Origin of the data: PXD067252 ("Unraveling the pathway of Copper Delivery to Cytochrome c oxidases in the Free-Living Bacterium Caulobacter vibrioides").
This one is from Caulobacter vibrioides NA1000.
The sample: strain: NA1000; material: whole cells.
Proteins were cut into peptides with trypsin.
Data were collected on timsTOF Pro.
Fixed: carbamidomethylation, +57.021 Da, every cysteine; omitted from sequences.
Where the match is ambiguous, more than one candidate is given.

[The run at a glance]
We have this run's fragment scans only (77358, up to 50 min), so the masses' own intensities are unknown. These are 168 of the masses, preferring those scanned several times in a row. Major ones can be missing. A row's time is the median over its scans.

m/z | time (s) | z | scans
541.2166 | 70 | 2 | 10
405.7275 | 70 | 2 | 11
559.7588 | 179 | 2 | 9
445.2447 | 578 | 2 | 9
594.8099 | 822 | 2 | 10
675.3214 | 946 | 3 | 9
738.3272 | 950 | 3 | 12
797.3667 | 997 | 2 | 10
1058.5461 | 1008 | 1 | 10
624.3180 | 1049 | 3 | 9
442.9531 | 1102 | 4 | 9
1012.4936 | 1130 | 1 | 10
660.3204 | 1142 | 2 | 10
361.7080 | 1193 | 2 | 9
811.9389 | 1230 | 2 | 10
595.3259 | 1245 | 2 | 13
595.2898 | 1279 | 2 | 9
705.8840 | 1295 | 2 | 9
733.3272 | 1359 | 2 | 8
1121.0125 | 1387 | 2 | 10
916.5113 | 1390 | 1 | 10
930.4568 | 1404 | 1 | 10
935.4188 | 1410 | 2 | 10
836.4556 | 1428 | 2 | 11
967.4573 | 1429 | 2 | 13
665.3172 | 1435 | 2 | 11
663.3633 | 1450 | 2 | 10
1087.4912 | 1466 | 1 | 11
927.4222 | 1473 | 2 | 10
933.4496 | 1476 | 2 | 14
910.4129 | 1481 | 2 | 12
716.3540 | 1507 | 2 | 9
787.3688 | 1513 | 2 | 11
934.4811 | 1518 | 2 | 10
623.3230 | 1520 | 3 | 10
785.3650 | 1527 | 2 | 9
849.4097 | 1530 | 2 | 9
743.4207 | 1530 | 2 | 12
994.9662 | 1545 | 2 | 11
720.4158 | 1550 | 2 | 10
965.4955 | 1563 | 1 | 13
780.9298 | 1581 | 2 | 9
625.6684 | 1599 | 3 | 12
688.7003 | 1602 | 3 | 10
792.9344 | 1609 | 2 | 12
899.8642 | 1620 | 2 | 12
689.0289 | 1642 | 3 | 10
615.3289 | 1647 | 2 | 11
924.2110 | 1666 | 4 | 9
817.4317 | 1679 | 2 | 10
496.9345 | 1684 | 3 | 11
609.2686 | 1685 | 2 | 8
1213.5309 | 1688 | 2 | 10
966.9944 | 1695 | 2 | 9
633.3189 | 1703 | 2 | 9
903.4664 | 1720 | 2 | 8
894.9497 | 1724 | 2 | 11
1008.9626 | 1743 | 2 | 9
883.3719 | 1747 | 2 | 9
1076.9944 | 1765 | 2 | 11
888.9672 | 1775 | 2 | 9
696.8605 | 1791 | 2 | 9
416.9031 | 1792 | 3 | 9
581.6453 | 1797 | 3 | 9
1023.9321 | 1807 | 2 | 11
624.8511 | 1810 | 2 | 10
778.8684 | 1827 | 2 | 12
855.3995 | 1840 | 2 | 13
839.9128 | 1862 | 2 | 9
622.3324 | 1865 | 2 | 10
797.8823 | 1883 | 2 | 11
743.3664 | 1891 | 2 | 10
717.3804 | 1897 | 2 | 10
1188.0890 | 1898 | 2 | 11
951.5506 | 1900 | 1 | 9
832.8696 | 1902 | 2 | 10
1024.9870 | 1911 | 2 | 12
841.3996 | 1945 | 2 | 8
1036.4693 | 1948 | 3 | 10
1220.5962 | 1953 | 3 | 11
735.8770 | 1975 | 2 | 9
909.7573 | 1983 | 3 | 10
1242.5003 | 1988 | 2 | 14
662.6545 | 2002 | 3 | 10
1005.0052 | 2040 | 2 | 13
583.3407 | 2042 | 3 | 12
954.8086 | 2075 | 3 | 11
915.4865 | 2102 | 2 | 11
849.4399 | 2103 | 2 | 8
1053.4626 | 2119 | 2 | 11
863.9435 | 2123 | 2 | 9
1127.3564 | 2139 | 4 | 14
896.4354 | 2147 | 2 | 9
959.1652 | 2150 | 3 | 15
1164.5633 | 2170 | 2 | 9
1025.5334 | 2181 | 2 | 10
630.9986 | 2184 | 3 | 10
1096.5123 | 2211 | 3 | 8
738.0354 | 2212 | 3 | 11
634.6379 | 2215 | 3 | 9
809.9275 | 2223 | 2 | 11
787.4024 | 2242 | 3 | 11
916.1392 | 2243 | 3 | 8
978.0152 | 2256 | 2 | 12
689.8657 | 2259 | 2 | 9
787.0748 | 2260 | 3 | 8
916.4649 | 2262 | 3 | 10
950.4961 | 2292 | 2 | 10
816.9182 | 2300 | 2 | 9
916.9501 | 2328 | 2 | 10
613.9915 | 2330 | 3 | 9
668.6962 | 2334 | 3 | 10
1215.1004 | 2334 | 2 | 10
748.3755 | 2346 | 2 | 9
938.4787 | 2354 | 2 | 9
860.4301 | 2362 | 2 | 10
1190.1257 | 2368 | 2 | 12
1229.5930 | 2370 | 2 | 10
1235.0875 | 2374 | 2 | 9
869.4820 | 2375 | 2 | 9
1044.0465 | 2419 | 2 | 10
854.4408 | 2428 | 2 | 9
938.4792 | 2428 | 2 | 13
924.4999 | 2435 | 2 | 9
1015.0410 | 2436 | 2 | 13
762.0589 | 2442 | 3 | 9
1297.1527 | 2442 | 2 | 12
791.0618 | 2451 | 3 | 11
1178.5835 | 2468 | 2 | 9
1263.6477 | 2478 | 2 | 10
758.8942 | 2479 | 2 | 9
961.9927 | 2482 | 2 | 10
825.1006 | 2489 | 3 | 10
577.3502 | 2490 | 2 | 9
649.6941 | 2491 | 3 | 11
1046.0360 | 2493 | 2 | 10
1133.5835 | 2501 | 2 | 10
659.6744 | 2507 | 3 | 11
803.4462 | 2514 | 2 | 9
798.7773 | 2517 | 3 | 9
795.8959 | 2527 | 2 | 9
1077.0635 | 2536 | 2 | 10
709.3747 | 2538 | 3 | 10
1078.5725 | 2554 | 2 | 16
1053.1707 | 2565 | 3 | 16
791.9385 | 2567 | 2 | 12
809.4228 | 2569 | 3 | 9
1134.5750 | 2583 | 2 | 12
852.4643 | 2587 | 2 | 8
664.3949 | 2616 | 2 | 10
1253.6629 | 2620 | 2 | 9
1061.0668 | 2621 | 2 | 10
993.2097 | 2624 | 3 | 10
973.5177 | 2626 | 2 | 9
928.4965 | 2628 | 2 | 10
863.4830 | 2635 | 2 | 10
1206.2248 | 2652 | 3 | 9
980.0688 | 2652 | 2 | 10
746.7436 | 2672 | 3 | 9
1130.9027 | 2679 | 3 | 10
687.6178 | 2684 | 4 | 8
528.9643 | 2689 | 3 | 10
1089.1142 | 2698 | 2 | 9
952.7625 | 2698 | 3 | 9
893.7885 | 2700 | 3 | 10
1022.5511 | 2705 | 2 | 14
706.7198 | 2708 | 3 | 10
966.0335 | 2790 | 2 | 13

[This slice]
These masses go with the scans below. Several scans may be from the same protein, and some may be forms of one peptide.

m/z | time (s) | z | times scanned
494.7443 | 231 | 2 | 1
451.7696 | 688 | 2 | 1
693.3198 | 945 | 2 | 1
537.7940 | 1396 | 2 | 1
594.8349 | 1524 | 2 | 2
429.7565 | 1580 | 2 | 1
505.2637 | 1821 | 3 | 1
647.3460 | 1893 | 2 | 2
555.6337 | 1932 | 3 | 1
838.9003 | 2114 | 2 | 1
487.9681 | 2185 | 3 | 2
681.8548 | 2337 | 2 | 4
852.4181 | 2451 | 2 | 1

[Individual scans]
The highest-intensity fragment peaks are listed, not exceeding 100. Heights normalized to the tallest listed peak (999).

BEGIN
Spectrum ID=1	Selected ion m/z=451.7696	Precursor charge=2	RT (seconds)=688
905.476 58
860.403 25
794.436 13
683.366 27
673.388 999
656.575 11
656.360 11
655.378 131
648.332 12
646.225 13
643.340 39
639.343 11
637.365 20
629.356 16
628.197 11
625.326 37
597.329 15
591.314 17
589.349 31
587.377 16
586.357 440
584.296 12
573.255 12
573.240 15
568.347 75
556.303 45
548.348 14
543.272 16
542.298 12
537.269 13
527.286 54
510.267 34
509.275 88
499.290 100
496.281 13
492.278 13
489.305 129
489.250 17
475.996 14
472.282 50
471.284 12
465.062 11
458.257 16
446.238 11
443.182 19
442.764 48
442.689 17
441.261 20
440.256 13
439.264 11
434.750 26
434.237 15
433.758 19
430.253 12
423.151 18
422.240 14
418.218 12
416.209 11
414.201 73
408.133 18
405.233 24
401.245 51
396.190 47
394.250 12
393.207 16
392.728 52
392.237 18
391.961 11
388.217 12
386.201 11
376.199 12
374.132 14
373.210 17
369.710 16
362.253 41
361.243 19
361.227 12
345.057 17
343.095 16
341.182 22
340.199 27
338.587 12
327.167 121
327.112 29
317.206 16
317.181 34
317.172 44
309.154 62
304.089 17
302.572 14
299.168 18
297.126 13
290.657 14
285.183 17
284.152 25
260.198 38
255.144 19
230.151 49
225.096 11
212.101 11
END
Possible peptides:
1) TKSPQTLK, probability 99%
Source protein: 3-hydroxyisobutyryl-CoA hydrolase (CCNA_01414, A0A0H3C7V7)
Identified fragments:
b2 230.151
y2 260.198
b3-18 299.168
internal-PQT-18 309.154
b3 317.181
internal-PQT 327.167
y3 361.243
b7-18^2 369.710
y7-18^2 392.237
y7-17^2 392.728
y7^2 401.245
internal-SPQT 414.201
precursor-18^2 442.764
y4-18 471.284
y4-17 472.282
y4 489.305
b5 542.298
y5-18 568.347
y5 586.357
b6-18 625.326
b6 643.340
y6-18 655.378
y6-17 656.360
y6 673.388

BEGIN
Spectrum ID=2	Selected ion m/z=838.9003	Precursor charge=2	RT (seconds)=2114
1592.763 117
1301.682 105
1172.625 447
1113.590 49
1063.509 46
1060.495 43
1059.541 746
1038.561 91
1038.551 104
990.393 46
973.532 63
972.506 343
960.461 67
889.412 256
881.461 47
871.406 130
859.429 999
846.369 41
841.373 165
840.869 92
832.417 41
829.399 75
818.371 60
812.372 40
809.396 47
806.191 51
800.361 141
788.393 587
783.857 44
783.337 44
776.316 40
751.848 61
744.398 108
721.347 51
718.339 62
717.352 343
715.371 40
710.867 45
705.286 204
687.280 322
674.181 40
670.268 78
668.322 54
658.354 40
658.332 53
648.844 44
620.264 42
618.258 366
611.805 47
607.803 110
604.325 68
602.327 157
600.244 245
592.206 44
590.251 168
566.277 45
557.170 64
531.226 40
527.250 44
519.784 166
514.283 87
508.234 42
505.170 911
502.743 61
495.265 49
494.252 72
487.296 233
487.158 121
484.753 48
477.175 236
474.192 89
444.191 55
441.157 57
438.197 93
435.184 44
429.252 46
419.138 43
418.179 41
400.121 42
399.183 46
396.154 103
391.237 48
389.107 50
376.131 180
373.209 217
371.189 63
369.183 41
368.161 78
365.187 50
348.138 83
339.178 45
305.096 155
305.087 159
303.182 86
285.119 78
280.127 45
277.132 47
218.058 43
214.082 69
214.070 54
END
Possible peptides:
1) SGCAEISIAADDLAQR, probability 99%
Source protein: Methyl-accepting chemotaxis protein (CCNA_02364, A0A0H3CBW6)
Identified fragments:
internal-GC 218.058
y2 303.182
b3 305.087
b4 376.131
a5 477.175
b5-18 487.158
y4 487.296
b5 505.170
b6-18 600.244
y5 602.327
b6 618.258
b7-18 687.280
b7 705.286
y6 717.352
y7 788.393
b8-18 800.361
b8 818.371
y8 859.429
b9-18 871.406
b9 889.412
b10 960.461
y9 972.506
y10 1059.541
y11 1172.625
y12 1301.682

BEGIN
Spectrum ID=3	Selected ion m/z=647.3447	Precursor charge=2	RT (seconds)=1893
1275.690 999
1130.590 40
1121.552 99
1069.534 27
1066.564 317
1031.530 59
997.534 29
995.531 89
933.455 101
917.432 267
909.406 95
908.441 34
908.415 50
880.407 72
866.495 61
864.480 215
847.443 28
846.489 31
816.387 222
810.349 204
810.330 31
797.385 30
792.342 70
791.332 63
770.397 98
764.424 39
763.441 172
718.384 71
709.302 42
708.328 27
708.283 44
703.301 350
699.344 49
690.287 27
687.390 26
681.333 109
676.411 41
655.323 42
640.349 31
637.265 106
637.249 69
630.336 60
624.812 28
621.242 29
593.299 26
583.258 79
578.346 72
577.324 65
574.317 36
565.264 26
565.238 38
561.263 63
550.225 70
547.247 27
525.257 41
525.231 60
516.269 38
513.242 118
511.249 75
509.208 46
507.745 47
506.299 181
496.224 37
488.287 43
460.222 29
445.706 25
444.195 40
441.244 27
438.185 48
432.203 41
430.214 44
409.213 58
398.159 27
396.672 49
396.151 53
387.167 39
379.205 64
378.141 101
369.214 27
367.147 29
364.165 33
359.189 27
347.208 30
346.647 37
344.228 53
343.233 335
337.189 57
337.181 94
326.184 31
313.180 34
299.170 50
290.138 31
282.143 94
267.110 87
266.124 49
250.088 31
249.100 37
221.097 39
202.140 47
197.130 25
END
Possible peptides:
1) QVAMTSVAYPVK, probability 99%
Source protein: Methyl-accepting chemotaxis protein (CCNA_02364, A0A0H3CBW6)
Identified fragments:
b3-17 282.143
b3 299.170
y3 343.233
b4 430.214
y4-18 488.287
y4 506.299
b5-18 513.242
y11-18^2 574.317
y5 577.324
y6 676.411
b7-18 699.344
y7 763.441
b8-18 770.397
y8-17 847.443
y8 864.480
b9-18 933.455
y9 995.531
y10 1066.564
Probably mixed in: HEEPGSATVLTLGAHMCK [z=3] - b2 267.110, b3 396.151, y3 438.185, b5 550.225, y6 703.301, y7 816.387, b9 908.415, y8 917.432

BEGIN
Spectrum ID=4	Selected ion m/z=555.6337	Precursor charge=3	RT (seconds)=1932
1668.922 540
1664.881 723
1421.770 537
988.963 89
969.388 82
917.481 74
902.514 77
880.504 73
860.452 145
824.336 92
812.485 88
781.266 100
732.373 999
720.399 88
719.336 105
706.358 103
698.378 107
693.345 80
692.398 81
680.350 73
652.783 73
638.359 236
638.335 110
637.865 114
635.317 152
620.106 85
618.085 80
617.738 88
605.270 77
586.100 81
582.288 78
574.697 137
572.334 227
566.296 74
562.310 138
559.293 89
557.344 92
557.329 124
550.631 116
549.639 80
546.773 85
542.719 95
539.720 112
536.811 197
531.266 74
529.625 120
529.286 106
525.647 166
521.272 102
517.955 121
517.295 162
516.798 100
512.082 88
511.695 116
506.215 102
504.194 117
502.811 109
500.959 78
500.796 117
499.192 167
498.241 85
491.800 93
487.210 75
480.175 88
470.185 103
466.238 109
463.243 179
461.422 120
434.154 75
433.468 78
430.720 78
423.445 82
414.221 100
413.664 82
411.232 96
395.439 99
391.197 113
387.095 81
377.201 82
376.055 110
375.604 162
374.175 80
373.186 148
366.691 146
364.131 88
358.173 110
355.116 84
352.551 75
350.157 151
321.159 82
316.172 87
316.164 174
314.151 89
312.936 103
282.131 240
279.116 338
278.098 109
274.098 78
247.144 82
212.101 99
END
Possible peptides:
1) DKFMALVKPNAMATK, probability 99%
Source protein: Methyl-accepting chemotaxis protein (CCNA_02364, A0A0H3CBW6)
Identified fragments:
y7-17^2 358.173
y7^2 366.691
b3-18 373.186
b3-17 374.175
b3 391.197
internal-KPNA 411.232
y5 521.272
y10^2 536.811
precursor-18^3 549.639
y11^2 572.334
y6 635.317
b6 706.358
y7 732.373
y8 860.452
y13 1421.770
precursor 1664.881

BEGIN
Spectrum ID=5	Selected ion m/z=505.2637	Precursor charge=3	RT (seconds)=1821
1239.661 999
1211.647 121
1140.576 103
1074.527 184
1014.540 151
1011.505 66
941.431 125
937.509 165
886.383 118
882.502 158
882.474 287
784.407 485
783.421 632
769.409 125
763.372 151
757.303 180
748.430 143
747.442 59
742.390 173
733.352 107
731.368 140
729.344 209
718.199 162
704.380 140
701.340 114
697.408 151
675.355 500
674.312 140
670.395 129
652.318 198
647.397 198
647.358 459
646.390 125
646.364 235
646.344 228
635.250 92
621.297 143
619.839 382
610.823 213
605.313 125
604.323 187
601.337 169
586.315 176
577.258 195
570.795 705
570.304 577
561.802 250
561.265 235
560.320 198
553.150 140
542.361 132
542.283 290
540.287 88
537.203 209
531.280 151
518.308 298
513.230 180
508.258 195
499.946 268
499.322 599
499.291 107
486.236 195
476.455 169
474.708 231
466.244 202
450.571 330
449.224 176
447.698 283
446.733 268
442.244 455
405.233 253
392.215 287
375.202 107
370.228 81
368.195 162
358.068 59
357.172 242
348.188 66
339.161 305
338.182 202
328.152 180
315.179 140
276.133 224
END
Possible peptides:
1) FQVGAEVHELQTR, probability 99%
Source protein: Methyl-accepting chemotaxis protein (CCNA_02364, A0A0H3CBW6)
Identified fragments:
b2 276.133
b3 375.202
y6^2 392.215
b5-17 486.236
y4-18 499.291
y10^2 570.304
y11-18^2 610.823
y11^2 619.839
y5 646.344
y12-17^2 675.355
b7 731.368
y6 783.421
y7 882.474
y8 1011.505

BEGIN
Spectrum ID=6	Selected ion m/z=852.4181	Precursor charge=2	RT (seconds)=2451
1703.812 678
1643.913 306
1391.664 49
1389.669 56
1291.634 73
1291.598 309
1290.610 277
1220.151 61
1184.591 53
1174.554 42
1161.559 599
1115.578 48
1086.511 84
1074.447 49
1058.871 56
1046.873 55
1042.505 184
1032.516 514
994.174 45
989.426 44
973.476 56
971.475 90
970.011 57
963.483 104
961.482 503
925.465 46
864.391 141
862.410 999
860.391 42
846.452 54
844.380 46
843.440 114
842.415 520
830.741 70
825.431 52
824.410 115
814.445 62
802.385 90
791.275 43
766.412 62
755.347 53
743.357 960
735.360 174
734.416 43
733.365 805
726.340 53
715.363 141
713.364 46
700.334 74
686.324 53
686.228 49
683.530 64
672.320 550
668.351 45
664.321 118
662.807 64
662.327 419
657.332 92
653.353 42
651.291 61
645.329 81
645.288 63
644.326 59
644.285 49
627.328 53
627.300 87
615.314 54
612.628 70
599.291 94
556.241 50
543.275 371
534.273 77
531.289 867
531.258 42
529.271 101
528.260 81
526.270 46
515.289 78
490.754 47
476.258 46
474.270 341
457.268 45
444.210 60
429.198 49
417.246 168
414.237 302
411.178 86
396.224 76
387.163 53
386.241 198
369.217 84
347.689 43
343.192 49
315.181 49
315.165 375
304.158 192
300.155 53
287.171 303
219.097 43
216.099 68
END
Possible peptides:
1) SGAVVEEAVEAMGGIER, probability 99%
Source protein: Methyl-accepting chemotaxis protein (CCNA_02364, A0A0H3CBW6)
Identified fragments:
b3 216.099
a4 287.171
internal-EAV 300.155
y2 304.158
b4 315.165
a5 386.241
b5-18 396.224
b5 414.237
y3 417.246
internal-VEEA 429.198
y4 474.270
y5 531.289
b6 543.275
y6-18 644.326
y6 662.327
b7 672.320
y13-18^2 686.324
y7-18 715.363
y7 733.365
b8 743.357
b9-18 824.410
b9 842.415
y8 862.410
y9 961.482
b10 971.475
y10 1032.516
b11 1042.505
y11 1161.559
y12 1290.610
y13 1389.669

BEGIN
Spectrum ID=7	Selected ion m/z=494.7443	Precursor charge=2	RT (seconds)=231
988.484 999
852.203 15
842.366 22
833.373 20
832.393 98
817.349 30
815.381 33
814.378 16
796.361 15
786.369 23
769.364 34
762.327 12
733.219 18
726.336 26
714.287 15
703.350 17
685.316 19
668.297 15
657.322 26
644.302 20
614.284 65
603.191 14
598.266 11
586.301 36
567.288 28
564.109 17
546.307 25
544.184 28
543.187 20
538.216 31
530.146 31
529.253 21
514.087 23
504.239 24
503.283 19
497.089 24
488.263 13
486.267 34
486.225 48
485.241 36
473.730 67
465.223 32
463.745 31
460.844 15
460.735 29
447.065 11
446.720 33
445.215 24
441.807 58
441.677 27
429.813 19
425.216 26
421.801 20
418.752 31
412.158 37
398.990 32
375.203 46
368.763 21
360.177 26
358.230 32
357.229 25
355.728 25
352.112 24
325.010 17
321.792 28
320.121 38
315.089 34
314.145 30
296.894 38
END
Possible peptides:
1) RAEQEAER, probability 90%
Source protein: Methyl-accepting chemotaxis protein (CCNA_02364, A0A0H3CBW6)
Identified fragments:
y3 375.203
b4 485.241
precursor-17^2 486.225
y4 504.239
b5 614.284
b6-17 668.297
b6 685.316
a7 786.369
b7-18 796.361
b7 814.378
y7 832.393
precursor 988.484

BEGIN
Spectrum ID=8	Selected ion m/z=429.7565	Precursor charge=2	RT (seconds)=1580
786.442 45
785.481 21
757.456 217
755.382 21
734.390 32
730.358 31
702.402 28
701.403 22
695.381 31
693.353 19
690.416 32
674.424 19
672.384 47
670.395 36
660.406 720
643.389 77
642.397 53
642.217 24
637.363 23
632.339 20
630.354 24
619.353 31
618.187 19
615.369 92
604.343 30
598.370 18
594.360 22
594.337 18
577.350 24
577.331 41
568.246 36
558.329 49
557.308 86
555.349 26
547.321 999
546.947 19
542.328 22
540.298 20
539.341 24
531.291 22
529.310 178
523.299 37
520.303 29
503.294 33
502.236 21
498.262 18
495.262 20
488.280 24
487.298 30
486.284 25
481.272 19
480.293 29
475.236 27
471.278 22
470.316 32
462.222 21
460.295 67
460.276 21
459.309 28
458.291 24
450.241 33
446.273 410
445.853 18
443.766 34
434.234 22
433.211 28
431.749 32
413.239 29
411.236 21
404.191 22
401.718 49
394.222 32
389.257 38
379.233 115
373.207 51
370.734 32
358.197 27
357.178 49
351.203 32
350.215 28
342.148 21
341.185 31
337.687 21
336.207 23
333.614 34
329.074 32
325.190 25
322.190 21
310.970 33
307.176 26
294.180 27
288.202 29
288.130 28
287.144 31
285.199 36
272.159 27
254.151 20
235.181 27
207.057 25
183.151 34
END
Possible peptides:
1) TPLTGLTR, probability 99%
Source protein: Methyl-accepting chemotaxis protein (CCNA_02364, A0A0H3CBW6)
Identified fragments:
internal-LTG-18 254.151
internal-LTG 272.159
b3-18 294.180
y6-17^2 322.190
internal-TGLT 373.207
y7^2 379.233
b4 413.239
y4 446.273
y5-18 529.310
y5 547.321
y6-18 642.397
y6 660.406
y7 757.456

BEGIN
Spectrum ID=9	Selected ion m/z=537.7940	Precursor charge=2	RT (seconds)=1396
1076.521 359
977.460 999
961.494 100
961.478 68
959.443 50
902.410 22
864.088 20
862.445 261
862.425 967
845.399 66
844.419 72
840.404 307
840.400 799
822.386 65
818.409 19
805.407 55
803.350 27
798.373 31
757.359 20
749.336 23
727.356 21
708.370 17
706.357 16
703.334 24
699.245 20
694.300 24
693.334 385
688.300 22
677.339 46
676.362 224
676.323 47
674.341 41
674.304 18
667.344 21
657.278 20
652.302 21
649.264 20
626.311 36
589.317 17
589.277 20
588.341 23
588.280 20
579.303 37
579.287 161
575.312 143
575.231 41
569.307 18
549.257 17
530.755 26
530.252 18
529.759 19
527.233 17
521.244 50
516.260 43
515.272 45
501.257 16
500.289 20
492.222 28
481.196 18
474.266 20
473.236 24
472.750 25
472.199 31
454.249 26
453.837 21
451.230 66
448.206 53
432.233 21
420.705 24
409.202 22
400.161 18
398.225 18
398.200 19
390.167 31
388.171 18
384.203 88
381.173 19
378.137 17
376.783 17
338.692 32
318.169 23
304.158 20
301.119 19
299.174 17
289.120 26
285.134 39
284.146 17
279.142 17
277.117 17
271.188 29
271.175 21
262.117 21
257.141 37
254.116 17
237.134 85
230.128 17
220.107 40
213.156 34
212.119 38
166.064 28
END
Possible peptides:
1) LVGETGETLR, probability 99%
Source protein: Methyl-accepting chemotaxis protein (CCNA_02364, A0A0H3CBW6)
Identified fragments:
b2 213.156
y2-17 271.175
y4-18 500.289
y5 575.312
y6 676.362
y7 805.407
y8-18 844.419
y8-17 845.399
y8 862.425
y9 961.494
Probably mixed in: VHFNQFER [z=2] - b2 237.134, b3 384.203, y3 451.230, y4 579.287, y5 693.334, y6 840.400, b7 902.410, y7 977.460

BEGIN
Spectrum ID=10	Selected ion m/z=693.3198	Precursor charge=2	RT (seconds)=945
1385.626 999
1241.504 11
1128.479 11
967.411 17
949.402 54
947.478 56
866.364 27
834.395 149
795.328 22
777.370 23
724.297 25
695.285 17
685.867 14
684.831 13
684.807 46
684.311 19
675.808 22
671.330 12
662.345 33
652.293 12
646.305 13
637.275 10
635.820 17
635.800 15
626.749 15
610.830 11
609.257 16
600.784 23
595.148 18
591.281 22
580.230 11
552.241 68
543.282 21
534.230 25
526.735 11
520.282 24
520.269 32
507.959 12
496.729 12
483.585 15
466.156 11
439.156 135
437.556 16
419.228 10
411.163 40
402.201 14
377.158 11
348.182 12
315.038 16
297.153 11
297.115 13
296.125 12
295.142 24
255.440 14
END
Possible peptides:
1) DADHIGDAATASNK, probability 99%
Source protein: Methyl-accepting chemotaxis protein (CCNA_02364, A0A0H3CBW6)
Identified fragments:
y3 348.182
y4-17 402.201
a4 411.163
y4 419.228
b4 439.156
y5 520.269
b5-18 534.230
b5 552.241
y12-18^2 591.281
b6 609.257
y13^2 635.800
y7 662.345
precursor-18^2 684.311
precursor-17^2 684.807
b7 724.297
y8 777.370
b8 795.328
y9 834.395
b9 866.364
y10 947.478
b10-18 949.402
b10 967.411
precursor 1385.626

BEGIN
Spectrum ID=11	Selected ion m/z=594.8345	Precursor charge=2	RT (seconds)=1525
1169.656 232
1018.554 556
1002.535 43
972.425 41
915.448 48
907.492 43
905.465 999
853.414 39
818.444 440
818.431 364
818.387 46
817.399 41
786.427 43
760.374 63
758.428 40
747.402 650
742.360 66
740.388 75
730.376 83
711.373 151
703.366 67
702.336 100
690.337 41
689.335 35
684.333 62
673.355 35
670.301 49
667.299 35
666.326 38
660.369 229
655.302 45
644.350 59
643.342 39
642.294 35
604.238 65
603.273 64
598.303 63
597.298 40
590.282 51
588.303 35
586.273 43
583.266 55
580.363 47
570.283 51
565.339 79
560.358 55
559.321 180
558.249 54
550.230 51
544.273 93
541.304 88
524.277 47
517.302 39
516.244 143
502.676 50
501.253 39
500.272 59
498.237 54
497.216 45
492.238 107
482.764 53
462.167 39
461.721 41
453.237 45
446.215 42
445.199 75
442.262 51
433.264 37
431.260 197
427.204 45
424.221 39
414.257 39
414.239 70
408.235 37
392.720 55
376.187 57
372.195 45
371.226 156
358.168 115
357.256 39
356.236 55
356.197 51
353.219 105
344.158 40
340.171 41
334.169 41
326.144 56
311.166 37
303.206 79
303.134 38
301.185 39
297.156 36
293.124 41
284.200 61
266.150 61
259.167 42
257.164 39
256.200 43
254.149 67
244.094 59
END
Possible peptides:
1) GLISASTQQVGK, probability 99%
Source protein: Methyl-accepting chemotaxis protein (CCNA_02364, A0A0H3CBW6)
Identified fragments:
a3 256.200
b3 284.200
y3 303.206
b4-18 353.219
b4 371.226
y4-17 414.239
y4 431.260
b5 442.262
y9^2 453.237
y5 559.321
y6-17 643.342
y6 660.369
y7-17 730.376
b8-18 740.388
y7 747.402
y8 818.431
y9 905.465
y10 1018.554

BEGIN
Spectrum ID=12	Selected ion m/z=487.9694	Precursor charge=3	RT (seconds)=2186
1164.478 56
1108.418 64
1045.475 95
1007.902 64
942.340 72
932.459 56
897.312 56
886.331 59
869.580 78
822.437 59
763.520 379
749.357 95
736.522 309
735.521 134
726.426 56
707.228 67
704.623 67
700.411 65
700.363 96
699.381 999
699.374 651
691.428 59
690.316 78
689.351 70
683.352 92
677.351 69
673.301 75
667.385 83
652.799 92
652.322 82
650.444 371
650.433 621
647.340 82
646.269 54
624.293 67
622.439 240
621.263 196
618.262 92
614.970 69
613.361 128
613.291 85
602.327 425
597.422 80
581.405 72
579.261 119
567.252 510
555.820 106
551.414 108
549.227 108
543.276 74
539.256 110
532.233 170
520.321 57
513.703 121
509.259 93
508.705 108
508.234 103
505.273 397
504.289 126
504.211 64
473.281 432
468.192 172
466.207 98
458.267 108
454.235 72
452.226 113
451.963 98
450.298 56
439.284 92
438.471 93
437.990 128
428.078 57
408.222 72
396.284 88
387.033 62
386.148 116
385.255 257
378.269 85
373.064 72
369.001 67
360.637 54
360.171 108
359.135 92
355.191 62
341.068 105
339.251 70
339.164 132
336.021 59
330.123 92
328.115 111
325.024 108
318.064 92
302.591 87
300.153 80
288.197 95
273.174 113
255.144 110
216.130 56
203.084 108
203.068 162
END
Possible peptides:
1) IVRPIAIPELNAR, probability 90%
Source protein: Methyl-accepting chemotaxis protein (CCNA_02364, A0A0H3CBW6)
Identified fragments:
y4 473.281
y5 602.327
a6 622.439
b6 650.433
y6 699.381
a7 735.521
b7 763.520

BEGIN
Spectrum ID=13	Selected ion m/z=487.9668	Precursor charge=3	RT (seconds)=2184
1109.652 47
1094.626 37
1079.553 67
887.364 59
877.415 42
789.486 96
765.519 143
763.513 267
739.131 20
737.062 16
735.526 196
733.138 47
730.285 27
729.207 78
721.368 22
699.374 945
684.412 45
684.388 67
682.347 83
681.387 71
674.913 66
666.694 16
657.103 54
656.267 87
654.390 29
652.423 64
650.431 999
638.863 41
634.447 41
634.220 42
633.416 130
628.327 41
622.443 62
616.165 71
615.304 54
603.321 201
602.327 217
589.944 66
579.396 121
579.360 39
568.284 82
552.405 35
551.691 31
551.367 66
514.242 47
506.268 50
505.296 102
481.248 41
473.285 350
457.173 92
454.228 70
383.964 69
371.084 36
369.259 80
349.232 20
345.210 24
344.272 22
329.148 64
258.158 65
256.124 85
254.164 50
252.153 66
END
Same precursor as scan 12 and at about the same time. The peaks in common include that scan's b6, b7, y4, y5 and y6.
Possible peptides:
1) IVRPIAIPELNAR, probability 99%
Source protein: Methyl-accepting chemotaxis protein (CCNA_02364, A0A0H3CBW6)
Identified fragments:
b3 369.259
internal-PELN 454.228
y4 473.285
b5 579.396
y5 602.327
b6-17 633.416
b6 650.431
y12^2 674.913
y6-17 682.347
y6 699.374
a7 735.526
b7 763.513

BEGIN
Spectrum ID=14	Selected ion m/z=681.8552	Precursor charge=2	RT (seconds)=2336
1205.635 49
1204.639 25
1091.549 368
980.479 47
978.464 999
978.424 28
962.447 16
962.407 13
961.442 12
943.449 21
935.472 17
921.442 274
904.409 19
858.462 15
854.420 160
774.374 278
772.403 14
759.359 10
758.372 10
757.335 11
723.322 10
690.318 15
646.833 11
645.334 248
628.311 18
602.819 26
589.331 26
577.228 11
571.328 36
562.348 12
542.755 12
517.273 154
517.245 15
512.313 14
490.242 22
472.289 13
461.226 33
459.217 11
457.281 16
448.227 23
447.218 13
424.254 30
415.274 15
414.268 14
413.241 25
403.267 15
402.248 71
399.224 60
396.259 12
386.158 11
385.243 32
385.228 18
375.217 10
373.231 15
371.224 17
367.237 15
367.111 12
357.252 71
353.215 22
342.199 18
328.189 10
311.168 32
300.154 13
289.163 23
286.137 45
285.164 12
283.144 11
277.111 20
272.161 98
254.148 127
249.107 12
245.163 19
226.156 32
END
Possible peptides:
1) ASLLGFEQDLNR, probability 99%
Source protein: 3-hydroxyisobutyryl-CoA hydrolase (CCNA_01414, A0A0H3C7V7)
Identified fragments:
b3-18 254.148
b3 272.161
y2 289.163
a4 357.252
b4-18 367.237
b4 385.243
y3 402.248
b5-18 424.254
y7^2 461.226
y4 517.273
b6-18 571.328
b6 589.331
y10^2 602.819
y5-17 628.311
y5 645.334
y6 774.374
y7-17 904.409
y7 921.442
b9-18 943.449
y8-17 961.442
y8 978.464
y9 1091.549
y10 1204.639

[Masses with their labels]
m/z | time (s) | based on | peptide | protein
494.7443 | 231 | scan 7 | RAEQEAER | Methyl-accepting chemotaxis protein (A0A0H3CBW6)
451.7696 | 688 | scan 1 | TKSPQTLK | 3-hydroxyisobutyryl-CoA hydrolase (A0A0H3C7V7)
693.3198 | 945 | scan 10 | DADHIGDAATASNK | Methyl-accepting chemotaxis protein (A0A0H3CBW6)
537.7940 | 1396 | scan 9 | LVGETGETLR | Methyl-accepting chemotaxis protein (A0A0H3CBW6)
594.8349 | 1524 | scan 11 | GLISASTQQVGK | Methyl-accepting chemotaxis protein (A0A0H3CBW6)
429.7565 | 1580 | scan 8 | TPLTGLTR | Methyl-accepting chemotaxis protein (A0A0H3CBW6)
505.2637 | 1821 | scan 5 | FQVGAEVHELQTR | Methyl-accepting chemotaxis protein (A0A0H3CBW6)
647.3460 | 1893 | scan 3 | QVAMTSVAYPVK | Methyl-accepting chemotaxis protein (A0A0H3CBW6)
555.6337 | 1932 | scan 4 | DKFMALVKPNAMATK | Methyl-accepting chemotaxis protein (A0A0H3CBW6)
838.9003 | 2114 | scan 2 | SGCAEISIAADDLAQR | Methyl-accepting chemotaxis protein (A0A0H3CBW6)
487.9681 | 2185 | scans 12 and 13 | IVRPIAIPELNAR | Methyl-accepting chemotaxis protein (A0A0H3CBW6)
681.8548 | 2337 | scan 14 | ASLLGFEQDLNR | 3-hydroxyisobutyryl-CoA hydrolase (A0A0H3C7V7)
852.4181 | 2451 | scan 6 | SGAVVEEAVEAMGGIER | Methyl-accepting chemotaxis protein (A0A0H3CBW6)

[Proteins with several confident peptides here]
- Scans 1 and 14: 2 peptides of 3-hydroxyisobutyryl-CoA hydrolase (CCNA_01414, A0A0H3C7V7). These scans cover residues 219-230 and 261-268 of its 350 residues.
- Scans 2, 3, 4, 5, 6, 7, 8, 9, 10, 11, 12 and 13: 11 peptides of Methyl-accepting chemotaxis protein (CCNA_02364, A0A0H3CBW6). These scans cover residues 89-103, 121-134, 188-199, 287-299, 347-354, 398-405, 488-503, 549-565, 628-639, 643-652 and 724-736 of its 781 residues.